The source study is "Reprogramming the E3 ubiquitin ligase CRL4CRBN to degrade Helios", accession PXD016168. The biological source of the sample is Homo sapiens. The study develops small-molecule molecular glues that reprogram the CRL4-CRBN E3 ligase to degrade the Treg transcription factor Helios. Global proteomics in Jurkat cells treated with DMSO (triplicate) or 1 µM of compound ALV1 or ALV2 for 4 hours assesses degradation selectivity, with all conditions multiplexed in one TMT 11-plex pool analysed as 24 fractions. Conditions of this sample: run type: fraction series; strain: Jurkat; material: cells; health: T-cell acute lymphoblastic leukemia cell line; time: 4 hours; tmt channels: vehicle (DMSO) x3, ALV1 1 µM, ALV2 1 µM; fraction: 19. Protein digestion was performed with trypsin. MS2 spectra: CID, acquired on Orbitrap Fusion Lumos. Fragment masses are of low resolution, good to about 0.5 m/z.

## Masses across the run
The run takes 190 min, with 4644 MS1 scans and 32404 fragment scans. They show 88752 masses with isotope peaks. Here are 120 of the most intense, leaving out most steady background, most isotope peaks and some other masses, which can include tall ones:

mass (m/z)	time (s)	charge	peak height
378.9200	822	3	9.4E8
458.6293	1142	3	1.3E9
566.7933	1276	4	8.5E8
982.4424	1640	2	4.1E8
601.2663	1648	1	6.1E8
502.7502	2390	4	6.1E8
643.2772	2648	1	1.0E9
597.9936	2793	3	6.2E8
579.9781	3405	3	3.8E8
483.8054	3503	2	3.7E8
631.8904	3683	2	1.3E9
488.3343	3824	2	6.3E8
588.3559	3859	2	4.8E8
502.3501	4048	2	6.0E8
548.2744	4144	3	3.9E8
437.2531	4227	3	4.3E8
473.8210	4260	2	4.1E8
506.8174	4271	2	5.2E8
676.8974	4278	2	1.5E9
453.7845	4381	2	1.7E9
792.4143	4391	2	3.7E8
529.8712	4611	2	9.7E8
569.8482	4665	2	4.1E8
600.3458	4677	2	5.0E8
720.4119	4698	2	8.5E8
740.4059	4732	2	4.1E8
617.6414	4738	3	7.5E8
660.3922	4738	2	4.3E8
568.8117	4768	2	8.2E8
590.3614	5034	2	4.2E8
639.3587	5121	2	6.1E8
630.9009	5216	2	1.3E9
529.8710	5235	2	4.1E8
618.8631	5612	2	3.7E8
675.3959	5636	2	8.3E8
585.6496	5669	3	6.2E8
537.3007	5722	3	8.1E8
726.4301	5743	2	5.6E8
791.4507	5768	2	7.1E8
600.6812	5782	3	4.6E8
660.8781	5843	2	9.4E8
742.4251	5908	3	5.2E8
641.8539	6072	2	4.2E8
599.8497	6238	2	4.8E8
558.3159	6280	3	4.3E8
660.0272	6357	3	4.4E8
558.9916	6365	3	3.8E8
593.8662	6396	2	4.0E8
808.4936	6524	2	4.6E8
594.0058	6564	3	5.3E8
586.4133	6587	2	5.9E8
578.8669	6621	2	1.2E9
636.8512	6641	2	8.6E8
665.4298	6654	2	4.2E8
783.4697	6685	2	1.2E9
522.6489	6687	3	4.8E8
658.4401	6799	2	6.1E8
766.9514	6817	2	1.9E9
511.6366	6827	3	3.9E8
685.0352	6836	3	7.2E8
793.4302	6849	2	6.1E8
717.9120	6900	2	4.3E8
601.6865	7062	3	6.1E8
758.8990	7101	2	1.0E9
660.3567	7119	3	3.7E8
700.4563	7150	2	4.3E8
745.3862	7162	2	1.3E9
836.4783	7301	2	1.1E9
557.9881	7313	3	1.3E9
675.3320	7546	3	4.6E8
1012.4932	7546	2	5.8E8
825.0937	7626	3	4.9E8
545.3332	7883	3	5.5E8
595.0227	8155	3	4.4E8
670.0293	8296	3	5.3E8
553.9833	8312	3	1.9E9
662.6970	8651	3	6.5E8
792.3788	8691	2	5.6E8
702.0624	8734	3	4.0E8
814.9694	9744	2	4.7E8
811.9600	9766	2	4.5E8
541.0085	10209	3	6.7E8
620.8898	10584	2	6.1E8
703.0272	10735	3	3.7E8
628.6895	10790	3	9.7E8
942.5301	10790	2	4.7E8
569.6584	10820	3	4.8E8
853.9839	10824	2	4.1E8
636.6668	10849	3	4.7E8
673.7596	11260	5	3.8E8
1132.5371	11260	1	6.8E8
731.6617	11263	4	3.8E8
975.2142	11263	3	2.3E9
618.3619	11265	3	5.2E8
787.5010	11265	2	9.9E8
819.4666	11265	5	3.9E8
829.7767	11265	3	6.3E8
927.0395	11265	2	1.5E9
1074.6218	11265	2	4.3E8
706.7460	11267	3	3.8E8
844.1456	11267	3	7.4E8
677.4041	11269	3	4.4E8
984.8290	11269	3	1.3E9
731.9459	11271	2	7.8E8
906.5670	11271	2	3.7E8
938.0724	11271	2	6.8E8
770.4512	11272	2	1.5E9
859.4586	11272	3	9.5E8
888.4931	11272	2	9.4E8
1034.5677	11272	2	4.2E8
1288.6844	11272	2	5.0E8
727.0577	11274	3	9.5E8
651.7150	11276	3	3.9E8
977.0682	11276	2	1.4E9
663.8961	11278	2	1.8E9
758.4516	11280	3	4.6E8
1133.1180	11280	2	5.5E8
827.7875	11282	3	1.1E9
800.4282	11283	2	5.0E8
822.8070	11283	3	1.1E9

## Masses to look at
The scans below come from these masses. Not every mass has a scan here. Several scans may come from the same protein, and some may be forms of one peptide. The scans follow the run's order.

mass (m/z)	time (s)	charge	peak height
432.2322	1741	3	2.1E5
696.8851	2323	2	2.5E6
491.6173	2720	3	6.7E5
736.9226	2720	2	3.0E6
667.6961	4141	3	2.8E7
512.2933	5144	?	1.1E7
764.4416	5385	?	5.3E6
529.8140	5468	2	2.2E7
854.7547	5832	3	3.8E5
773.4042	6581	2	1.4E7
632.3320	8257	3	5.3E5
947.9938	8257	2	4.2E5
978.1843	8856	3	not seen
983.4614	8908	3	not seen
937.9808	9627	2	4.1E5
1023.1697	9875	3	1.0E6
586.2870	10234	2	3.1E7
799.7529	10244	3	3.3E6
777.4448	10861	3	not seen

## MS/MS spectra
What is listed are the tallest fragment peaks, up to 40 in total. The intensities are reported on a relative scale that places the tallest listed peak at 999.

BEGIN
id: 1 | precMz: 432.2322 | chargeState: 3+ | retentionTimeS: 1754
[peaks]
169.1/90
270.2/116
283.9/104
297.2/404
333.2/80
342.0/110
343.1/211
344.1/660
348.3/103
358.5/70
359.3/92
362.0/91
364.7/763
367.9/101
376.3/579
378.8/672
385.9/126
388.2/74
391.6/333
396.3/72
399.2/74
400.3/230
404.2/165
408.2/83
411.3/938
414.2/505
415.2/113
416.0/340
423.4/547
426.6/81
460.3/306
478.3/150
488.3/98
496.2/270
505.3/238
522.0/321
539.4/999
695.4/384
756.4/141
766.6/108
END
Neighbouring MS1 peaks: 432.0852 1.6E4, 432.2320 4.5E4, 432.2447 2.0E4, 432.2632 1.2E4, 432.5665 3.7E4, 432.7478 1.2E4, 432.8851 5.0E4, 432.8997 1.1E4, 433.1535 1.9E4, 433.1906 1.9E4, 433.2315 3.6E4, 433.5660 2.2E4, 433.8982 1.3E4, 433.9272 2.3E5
Marked peaks: none
Peptide matches: none found

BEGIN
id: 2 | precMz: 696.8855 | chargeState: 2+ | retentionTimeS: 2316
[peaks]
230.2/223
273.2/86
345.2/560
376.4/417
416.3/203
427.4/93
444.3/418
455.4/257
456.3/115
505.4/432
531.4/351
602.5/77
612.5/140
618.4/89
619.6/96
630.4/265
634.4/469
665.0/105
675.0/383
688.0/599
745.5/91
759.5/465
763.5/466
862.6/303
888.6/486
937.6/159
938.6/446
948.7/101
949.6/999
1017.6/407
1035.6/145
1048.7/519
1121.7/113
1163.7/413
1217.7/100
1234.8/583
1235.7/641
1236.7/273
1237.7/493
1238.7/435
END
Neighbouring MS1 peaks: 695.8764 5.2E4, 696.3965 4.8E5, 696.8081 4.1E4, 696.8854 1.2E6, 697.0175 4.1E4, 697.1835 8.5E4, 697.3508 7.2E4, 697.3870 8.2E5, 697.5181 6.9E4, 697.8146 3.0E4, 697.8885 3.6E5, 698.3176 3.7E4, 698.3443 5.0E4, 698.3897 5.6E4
Marked peaks: 376.4 (y1+ +K[TMT6plex]), 505.4 (y2+ +E), 634.4 (y3+ +E), 763.5 (y4+ +E), 862.6 (y5+ +V), 949.6 (y6+ +S), 1048.7 (y7+ +V), 345.2 (b1+ +[TMT6plex]-D), 444.3 (b2+ +V), 531.4 (b3+ +S), 630.4 (b4+ +V), 759.5 (b5+ +E), 888.6 (b6+ +E), 1017.6 (b7+ +E), 745.5 (y4-H2O+), 612.5 (b4-H2O+), 416.3 (a2+), 602.5 (a4+), 688.0 (parent-H2O++)
Peptide matches:
- [TMT6plex]-DVSVEEEK[TMT6plex]: confident, 99%

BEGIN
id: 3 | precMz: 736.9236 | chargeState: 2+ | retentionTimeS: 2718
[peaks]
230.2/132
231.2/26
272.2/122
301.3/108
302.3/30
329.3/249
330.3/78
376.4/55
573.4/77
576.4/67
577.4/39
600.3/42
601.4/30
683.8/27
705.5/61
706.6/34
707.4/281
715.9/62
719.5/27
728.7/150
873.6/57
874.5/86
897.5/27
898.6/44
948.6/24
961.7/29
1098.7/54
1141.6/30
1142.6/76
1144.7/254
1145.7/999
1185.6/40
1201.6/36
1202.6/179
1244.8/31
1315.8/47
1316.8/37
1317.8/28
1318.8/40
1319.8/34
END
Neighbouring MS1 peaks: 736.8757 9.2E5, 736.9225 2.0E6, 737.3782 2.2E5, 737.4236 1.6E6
Marked peaks: 376.4 (y1+ +K[TMT6plex]), 576.4 (y3+ +AE), 705.5 (y4+ +E), 873.6 (y6+ +PA), 1144.7 (y9+ +PSS), 329.3 (b1+ +[TMT6plex]-V), 600.3 (b4+ +PSS), 897.5 (b7+ +PAE), 301.3 (a1+), 728.7 (parent-NH3++), 706.6 (y4+ isotope)
Peptide matches:
- [TMT6plex]-VPSSPAEAEK[TMT6plex]: confident, 99%

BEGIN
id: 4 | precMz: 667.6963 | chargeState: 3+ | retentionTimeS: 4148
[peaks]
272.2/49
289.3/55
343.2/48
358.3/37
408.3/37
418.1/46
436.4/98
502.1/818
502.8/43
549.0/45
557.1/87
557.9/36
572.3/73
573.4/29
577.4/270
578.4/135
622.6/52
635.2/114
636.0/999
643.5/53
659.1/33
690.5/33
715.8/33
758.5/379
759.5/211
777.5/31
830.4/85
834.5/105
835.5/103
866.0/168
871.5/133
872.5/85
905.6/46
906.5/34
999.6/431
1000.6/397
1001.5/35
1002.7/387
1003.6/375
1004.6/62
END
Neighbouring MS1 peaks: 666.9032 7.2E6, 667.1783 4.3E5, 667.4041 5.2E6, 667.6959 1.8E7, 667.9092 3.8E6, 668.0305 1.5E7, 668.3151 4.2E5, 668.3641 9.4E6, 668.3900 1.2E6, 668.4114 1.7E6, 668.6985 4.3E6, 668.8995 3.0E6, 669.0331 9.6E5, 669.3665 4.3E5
Marked peaks: 272.2 (y2+ +PR), 343.2 (y3+ +A), 577.4 (y5+ +PH), 289.3 (y5++), 690.5 (y6+ +L), 777.5 (y7+ +S), 834.5 (y8+ +G), 418.1 (y8++), 905.6 (y9+ +A), 1002.7 (y10+ +P), 502.1 (y10++), 622.6 (y12++ +LQ), 358.3 (b1+ +[TMT6plex]-Q), 572.3 (b3+ +VD), 643.5 (b4+ +A), 758.5 (b5+ +D), 871.5 (b6+ +L), 436.4 (b6++), 999.6 (b7+ +Q), 830.4 (b14++), 557.1 (y11-H2O++), 573.4 (b3+ isotope), 578.4 (y5+ isotope), 872.5 (b6+ isotope), 906.5 (y9+ isotope)
Peptide matches:
- [TMT6plex]-QVDADLQPAGSLPHAPR: confident, 99%

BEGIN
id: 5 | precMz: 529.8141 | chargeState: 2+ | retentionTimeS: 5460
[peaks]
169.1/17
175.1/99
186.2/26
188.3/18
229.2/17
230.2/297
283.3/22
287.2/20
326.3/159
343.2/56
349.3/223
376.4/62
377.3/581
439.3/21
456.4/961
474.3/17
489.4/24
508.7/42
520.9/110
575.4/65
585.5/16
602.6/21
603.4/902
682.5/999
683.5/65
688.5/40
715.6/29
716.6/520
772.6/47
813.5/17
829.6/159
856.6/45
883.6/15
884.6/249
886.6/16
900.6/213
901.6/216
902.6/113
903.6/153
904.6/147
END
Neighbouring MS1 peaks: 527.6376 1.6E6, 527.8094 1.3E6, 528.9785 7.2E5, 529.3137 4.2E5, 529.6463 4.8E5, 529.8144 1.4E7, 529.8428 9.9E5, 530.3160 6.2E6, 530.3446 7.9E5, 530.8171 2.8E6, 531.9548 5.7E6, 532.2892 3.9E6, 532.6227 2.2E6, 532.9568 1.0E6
Marked peaks: 175.1 (y1+ +R), 343.2 (y3+ +PA), 456.4 (y4+ +L), 682.5 (y6+ +PE), 377.3 (b1+ +[TMT6plex]-F), 474.3 (b2+ +P), 603.4 (b3+ +E), 716.6 (b4+ +L), 813.5 (b5+ +P), 884.6 (b6+ +A), 229.2 (y2-NH3+), 326.3 (y3-NH3+), 439.3 (y4-NH3+), 349.3 (a1+), 575.4 (a3+), 688.5 (a4+), 856.6 (a6+), 520.9 (parent-H2O++), 683.5 (y6+ isotope)
Peptide matches:
- [TMT6plex]-FPELPAR: confident, 99%

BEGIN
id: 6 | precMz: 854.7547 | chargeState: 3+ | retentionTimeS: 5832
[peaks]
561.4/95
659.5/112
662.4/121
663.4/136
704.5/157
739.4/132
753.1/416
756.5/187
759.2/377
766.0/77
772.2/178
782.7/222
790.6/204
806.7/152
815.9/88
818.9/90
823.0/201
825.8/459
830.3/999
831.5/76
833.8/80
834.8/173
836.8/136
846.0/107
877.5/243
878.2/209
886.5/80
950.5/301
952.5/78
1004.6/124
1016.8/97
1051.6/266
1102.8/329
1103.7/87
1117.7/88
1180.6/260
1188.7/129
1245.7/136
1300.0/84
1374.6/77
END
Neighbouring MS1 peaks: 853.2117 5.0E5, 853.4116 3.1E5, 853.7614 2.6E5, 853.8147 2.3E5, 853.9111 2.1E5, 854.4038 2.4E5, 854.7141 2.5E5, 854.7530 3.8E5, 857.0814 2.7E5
Marked peaks: 663.4 (y6+), 950.5 (y9+ +SAE), 1051.6 (y10+ +T), 1180.6 (y11+ +Q[Deamidated]), 659.5 (y12++ +H), 1374.6 (y13+ +G), 1102.8 (y21++), 1004.6 (b7+), 1117.7 (b8+ +L), 1188.7 (b9+ +A), 1245.7 (b10+ +G), 756.5 (b12++ +HQ[Deamidated])
Peptide matches:
- [TMT6plex]-QPYAVSELAGHQ[Deamidated]TSAESWGTGR: fairly confident, 90%

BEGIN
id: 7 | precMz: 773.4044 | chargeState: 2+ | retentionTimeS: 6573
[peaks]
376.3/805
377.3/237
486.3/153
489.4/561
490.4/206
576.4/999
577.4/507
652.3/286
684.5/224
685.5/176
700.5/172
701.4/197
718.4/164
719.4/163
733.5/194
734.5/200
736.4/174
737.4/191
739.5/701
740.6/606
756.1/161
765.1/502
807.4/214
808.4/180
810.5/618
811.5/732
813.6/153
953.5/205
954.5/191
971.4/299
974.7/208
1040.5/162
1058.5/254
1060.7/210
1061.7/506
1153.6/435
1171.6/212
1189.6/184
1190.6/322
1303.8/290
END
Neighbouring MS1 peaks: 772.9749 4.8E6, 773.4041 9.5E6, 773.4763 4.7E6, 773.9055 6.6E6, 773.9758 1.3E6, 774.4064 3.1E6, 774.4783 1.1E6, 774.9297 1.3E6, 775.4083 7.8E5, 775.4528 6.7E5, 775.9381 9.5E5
Marked peaks: none
Peptide matches: no reliable match

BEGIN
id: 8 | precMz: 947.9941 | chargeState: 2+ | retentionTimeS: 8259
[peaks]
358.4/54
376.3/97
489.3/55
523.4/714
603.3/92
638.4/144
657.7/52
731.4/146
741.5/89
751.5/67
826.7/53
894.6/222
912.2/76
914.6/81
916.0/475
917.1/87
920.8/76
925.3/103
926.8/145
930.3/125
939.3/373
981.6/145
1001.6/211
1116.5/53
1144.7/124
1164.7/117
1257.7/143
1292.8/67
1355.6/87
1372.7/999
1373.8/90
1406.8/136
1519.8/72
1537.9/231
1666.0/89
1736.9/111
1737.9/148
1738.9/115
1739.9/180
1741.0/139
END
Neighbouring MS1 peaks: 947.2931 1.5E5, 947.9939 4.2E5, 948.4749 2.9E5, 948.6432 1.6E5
Marked peaks: 376.3 (y1+ +K[TMT6plex]), 523.4 (y2+ +F), 638.4 (y3+ +D), 751.5 (y4+ +I), 914.6 (y5+ +Y), 1001.6 (y6+ +S), 1164.7 (y7+ +Y), 1292.8 (y8+ +Q), 1406.8 (y9+ +N), 1537.9 (y10+ +M), 489.3 (b2+ +[TMT6plex]-QM), 603.3 (b3+ +N), 731.4 (b4+ +Q), 894.6 (b5+ +Y), 981.6 (b6+ +S), 1144.7 (b7+ +Y), 1257.7 (b8+ +I), 1372.7 (b9+ +D), 1355.6 (b9-NH3+), 1116.5 (a7+), 939.3 (parent-H2O++), 1373.8 (b9+ isotope)
Peptide matches:
- [TMT6plex]-QMNQYSYIDFK[TMT6plex]: confident, 99%

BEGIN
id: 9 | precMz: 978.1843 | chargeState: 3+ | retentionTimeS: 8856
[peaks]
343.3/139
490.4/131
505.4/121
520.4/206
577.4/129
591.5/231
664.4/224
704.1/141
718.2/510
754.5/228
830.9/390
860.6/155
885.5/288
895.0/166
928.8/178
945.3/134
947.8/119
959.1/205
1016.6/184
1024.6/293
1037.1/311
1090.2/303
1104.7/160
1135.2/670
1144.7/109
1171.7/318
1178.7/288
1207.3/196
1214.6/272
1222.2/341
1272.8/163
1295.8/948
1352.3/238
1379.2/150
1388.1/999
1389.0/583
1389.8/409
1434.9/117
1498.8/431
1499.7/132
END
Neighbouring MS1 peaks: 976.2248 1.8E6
Marked peaks: 520.4 (y3+ +GSK[TMT6plex]), 591.5 (y4+ +A), 754.5 (y5+ +Y), 885.5 (y6+ +M), 1016.6 (y7+ +M), 1144.7 (y8+ +Q), 1272.8 (y9+ +Q), 1498.8 (y11+ +PE), 928.8 (y12++ +K[TMT6plex]), 1037.1 (y14++ +GC[Carbamidomethyl]), 1135.2 (y16++ +PV), 1178.7 (y17++ +S), 1222.2 (y18++ +S), 1295.8 (y19++ +F), 343.3 (b1+ +[TMT6plex]-I), 490.4 (b2+ +F), 577.4 (b3+ +S), 664.4 (b4+ +S), 860.6 (b6+ +PV), 1434.9 (b9+ +GC[Carbamidomethyl]K[TMT6plex]), 718.2 (b9++), 830.9 (b11++ +PE), 895.0 (b12++ +Q), 959.1 (b13++ +Q), 1024.6 (b14++ +M), 1090.2 (b15++ +M), 1171.7 (b16++ +Y), 1207.3 (b17++ +A), 1499.7 (y11+ isotope)
Peptide matches:
- [TMT6plex]-IFSSPVGC[Carbamidomethyl]K[TMT6plex]PEQQMMYAGSK[TMT6plex]: confident, 99%

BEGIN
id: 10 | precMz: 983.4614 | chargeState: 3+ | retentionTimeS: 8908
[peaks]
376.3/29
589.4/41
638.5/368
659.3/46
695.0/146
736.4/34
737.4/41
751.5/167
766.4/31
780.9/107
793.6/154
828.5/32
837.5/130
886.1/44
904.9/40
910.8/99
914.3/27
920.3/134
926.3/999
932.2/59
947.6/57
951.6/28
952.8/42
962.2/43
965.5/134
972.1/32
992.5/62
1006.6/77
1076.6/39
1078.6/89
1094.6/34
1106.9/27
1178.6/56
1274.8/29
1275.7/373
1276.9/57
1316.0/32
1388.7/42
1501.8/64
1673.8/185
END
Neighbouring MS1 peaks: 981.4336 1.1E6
Marked peaks: none
Peptide matches: no confident match

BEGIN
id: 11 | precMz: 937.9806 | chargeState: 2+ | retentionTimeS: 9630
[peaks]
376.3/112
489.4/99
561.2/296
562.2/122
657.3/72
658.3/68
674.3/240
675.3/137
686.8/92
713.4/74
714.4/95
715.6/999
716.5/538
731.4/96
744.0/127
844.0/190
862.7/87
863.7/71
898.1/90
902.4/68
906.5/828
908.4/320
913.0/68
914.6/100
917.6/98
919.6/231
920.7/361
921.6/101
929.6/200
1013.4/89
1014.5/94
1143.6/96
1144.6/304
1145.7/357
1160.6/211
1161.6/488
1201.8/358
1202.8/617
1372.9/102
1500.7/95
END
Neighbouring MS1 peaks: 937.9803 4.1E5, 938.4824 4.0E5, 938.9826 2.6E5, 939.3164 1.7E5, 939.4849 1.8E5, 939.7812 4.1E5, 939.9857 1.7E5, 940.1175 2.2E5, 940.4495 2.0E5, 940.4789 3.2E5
Marked peaks: 376.3 (y1+ +K[TMT6plex]), 489.4 (y2+ +L), 715.6 (y4+ +PE), 862.7 (y5+ +F), 919.6 (y6+ +G), 1144.6 (y8+ +PQ), 1201.8 (y9+ +G), 561.2 (b5+), 674.3 (b6+ +L), 731.4 (b7+ +G), 1013.4 (b10+ +PQG), 1160.6 (b11+ +F), 902.4 (y6-NH3+), 657.3 (b6-NH3+), 713.4 (b7-H2O+), 1143.6 (b11-NH3+), 562.2 (b5+ isotope), 675.3 (b6+ isotope), 716.5 (y4+ isotope)
Peptide matches:
- [Acetyl]-M[Oxidation]EANGLGPQGFPELK[TMT6plex]: confident, 99%

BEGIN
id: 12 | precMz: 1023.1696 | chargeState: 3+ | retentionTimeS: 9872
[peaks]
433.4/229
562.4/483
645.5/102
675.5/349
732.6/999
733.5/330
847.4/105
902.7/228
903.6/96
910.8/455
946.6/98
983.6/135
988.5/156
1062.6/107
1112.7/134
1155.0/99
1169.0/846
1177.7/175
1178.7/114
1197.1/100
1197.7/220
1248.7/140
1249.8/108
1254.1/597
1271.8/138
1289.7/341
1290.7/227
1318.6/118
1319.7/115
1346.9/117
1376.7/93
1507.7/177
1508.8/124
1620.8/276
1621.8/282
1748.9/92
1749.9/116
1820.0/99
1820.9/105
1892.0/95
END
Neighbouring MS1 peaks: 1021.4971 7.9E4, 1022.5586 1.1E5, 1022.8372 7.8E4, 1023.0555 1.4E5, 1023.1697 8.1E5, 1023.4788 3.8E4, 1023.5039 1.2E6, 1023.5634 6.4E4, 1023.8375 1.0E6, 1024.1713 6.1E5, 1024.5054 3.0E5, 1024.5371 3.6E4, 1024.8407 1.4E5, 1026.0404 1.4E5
Marked peaks: 433.4 (y2+ +GK[TMT6plex]), 732.6 (y5+ +GIE), 902.7 (y7+ +GI), 1062.6 (y8+ +C[Carbamidomethyl]), 1177.7 (y9+ +D), 1248.7 (y10+ +A), 847.4 (b6+), 1289.7 (b11+), 645.5 (b11++), 1376.7 (b12+ +S), 1507.7 (b13+ +M), 1620.8 (b14+ +I), 1748.9 (b15+ +Q), 1820.0 (b16+ +A), 910.8 (b16++), 1318.6 (b24++), 1346.9 (b25++ +G), 562.4 (y3+ or b3+), 675.5 (y4+ or b4+), 1169.0 (y21++ or b21++), 1197.1 (b22++ or y22++), 1254.1 (y23++ or b23++), 733.5 (y5+ isotope), 903.6 (y7+ isotope), 1178.7 (y9+ isotope), 1249.8 (y10+ isotope), 1290.7 (b11+ isotope), 1508.8 (b13+ isotope), 1621.8 (b14+ isotope), 1749.9 (b15+ isotope), 1820.9 (b16+ isotope)
Peptide matches:
- [TMT6plex]-TC[Carbamidomethyl]AIGDGGNDVSMIQAADC[Carbamidomethyl]GIGIEGK[TMT6plex]: confident, 99%

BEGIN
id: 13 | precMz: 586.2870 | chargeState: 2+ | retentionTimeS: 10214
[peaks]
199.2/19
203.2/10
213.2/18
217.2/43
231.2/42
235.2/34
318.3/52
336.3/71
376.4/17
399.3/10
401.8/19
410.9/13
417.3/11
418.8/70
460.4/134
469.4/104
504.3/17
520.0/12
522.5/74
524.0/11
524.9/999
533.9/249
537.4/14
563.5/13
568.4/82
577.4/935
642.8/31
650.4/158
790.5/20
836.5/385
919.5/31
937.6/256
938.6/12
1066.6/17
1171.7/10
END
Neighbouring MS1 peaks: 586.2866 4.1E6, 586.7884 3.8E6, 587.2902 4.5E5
Marked peaks: 235.2 (y2+ +ES), 336.3 (y3+ +T), 522.5 (y4+ +W), 537.4 (b2+ +[TMT6plex]-FC[Carbamidomethyl]), 650.4 (b3+ +I), 836.5 (b4+ +W), 937.6 (b5+ +T), 1066.6 (b6+ +E), 217.2 (y2-H2O+), 318.3 (y3-H2O+), 504.3 (y4-H2O+), 919.5 (b5-H2O+), 577.4 (parent-H2O++), 938.6 (b5+ isotope)
Peptide matches:
- [TMT6plex]-FC[Carbamidomethyl]IWTES: confident, 99%

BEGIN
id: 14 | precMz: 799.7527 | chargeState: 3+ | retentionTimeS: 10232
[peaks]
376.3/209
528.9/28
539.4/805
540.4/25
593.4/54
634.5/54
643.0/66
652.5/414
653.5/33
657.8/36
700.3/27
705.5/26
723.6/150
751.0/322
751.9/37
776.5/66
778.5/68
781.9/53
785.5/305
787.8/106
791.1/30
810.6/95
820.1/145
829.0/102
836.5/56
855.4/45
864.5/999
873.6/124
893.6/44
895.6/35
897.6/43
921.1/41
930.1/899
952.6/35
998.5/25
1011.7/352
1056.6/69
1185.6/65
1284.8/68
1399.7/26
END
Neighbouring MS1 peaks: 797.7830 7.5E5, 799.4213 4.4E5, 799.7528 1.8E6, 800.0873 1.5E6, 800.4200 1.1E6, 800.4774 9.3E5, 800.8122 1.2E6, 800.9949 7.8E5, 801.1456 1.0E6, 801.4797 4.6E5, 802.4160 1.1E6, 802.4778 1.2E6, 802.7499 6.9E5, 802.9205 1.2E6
Marked peaks: 376.3 (y1+ +K[TMT6plex]), 539.4 (y2+ +Y), 652.5 (y3+ +I), 723.6 (y4+ +A), 810.6 (y5+ +S), 897.6 (y6+ +S), 705.5 (b4+), 836.5 (b5+ +M), 893.6 (b6+ +G), 1056.6 (b7+ +Y), 528.9 (b7++), 1185.6 (b8+ +E), 593.4 (b8++), 1284.8 (b9+ +V), 643.0 (b9++), 1399.7 (b10+ +D), 700.3 (b10++), 751.0 (b11++ +T), 930.1 (b15++), 1011.7 (b16++ +Y), 785.5 (b12-H2O++), 829.0 (b13-H2O++), 864.5 (b14-H2O++), 921.1 (b15-H2O++), 873.6 (b14++ or y14-H2O++), 540.4 (y2+ isotope), 653.5 (y3+ isotope)
Peptide matches:
- [TMT6plex]-LYQAMGYEVDTSSAIYK[TMT6plex]: confident, 99%

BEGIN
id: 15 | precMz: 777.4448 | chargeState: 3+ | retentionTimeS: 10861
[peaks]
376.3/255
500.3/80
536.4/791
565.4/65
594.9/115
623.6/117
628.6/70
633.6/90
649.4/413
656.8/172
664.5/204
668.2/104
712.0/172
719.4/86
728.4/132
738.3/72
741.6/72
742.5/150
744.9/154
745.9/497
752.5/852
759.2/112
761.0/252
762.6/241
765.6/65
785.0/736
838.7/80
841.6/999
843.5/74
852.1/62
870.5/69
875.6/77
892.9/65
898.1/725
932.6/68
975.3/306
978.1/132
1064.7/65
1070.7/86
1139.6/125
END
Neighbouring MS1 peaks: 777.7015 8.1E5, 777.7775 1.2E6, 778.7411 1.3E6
Marked peaks: 376.3 (y1+ +K[TMT6plex]), 536.4 (y2+ +C[Carbamidomethyl]), 649.4 (y3+ +L), 762.6 (y4+ +L), 875.6 (y5+ +L), 742.5 (b5+), 870.5 (b6+ +Q), 500.3 (b7++ +E), 1070.7 (b8+ +A), 664.5 (b10++ +QE), 728.4 (b11++ +Q), 785.0 (b12++ +L), 841.6 (b13++ +L), 898.1 (b14++ +L), 978.1 (b15++ +C[Carbamidomethyl]), 719.4 (b11-H2O++)
Peptide matches:
- [TMT6plex]-VLQATQEAQEQLLLC[Carbamidomethyl]K[TMT6plex]: confident, 99%

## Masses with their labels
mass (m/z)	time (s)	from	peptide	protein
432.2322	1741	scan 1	unassigned	-
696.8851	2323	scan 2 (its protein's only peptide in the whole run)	[TMT6plex]-DVSVEEEK[TMT6plex]	CYBC1 (rests on one peptide)
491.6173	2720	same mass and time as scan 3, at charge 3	[TMT6plex]-VPSSPAEAEK[TMT6plex]	TUT4
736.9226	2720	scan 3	[TMT6plex]-VPSSPAEAEK[TMT6plex]	TUT4
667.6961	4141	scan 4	[TMT6plex]-QVDADLQPAGSLPHAPR	CHTF18
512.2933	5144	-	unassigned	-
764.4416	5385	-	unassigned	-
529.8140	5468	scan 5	[TMT6plex]-FPELPAR	CHTF18
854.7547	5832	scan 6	[TMT6plex]-QPYAVSELAGHQ[Deamidated]TSAESWGTGR	RPL4
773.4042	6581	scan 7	unassigned	-
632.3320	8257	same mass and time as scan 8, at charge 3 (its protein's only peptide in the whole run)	[TMT6plex]-QMNQYSYIDFK[TMT6plex]	RNF216 (rests on one peptide)
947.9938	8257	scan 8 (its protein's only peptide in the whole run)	[TMT6plex]-QMNQYSYIDFK[TMT6plex]	RNF216 (rests on one peptide)
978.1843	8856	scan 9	[TMT6plex]-IFSSPVGC[Carbamidomethyl]K[TMT6plex]PEQQMMYAGSK[TMT6plex]	GMFB (or a close relative)
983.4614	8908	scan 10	unassigned	-
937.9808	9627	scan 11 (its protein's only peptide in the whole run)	[Acetyl]-M[Oxidation]EANGLGPQGFPELK[TMT6plex]	UROD (rests on one peptide)
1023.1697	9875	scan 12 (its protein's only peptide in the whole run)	[TMT6plex]-TC[Carbamidomethyl]AIGDGGNDVSMIQAADC[Carbamidomethyl]GIGIEGK[TMT6plex]	ATP9B (rests on one peptide)
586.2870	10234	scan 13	[TMT6plex]-FC[Carbamidomethyl]IWTES	RPL4
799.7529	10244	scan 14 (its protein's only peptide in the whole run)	[TMT6plex]-LYQAMGYEVDTSSAIYK[TMT6plex]	DUSP12 (rests on one peptide)
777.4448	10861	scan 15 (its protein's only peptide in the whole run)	[TMT6plex]-VLQATQEAQEQLLLC[Carbamidomethyl]K[TMT6plex]	CEP295 (rests on one peptide)

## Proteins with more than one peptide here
- Scans 4 and 5: 2 peptides of Chromosome transmission fidelity protein 18 homolog (CHTF18, Q8WVB6). These scans cover residues 82-98 and 827-833 of its 975 residues.
- Scans 6 and 13: 2 peptides of Large ribosomal subunit protein uL4 (RPL4, P36578). These scans cover residues 50-71 and 249-255 of its 427 residues.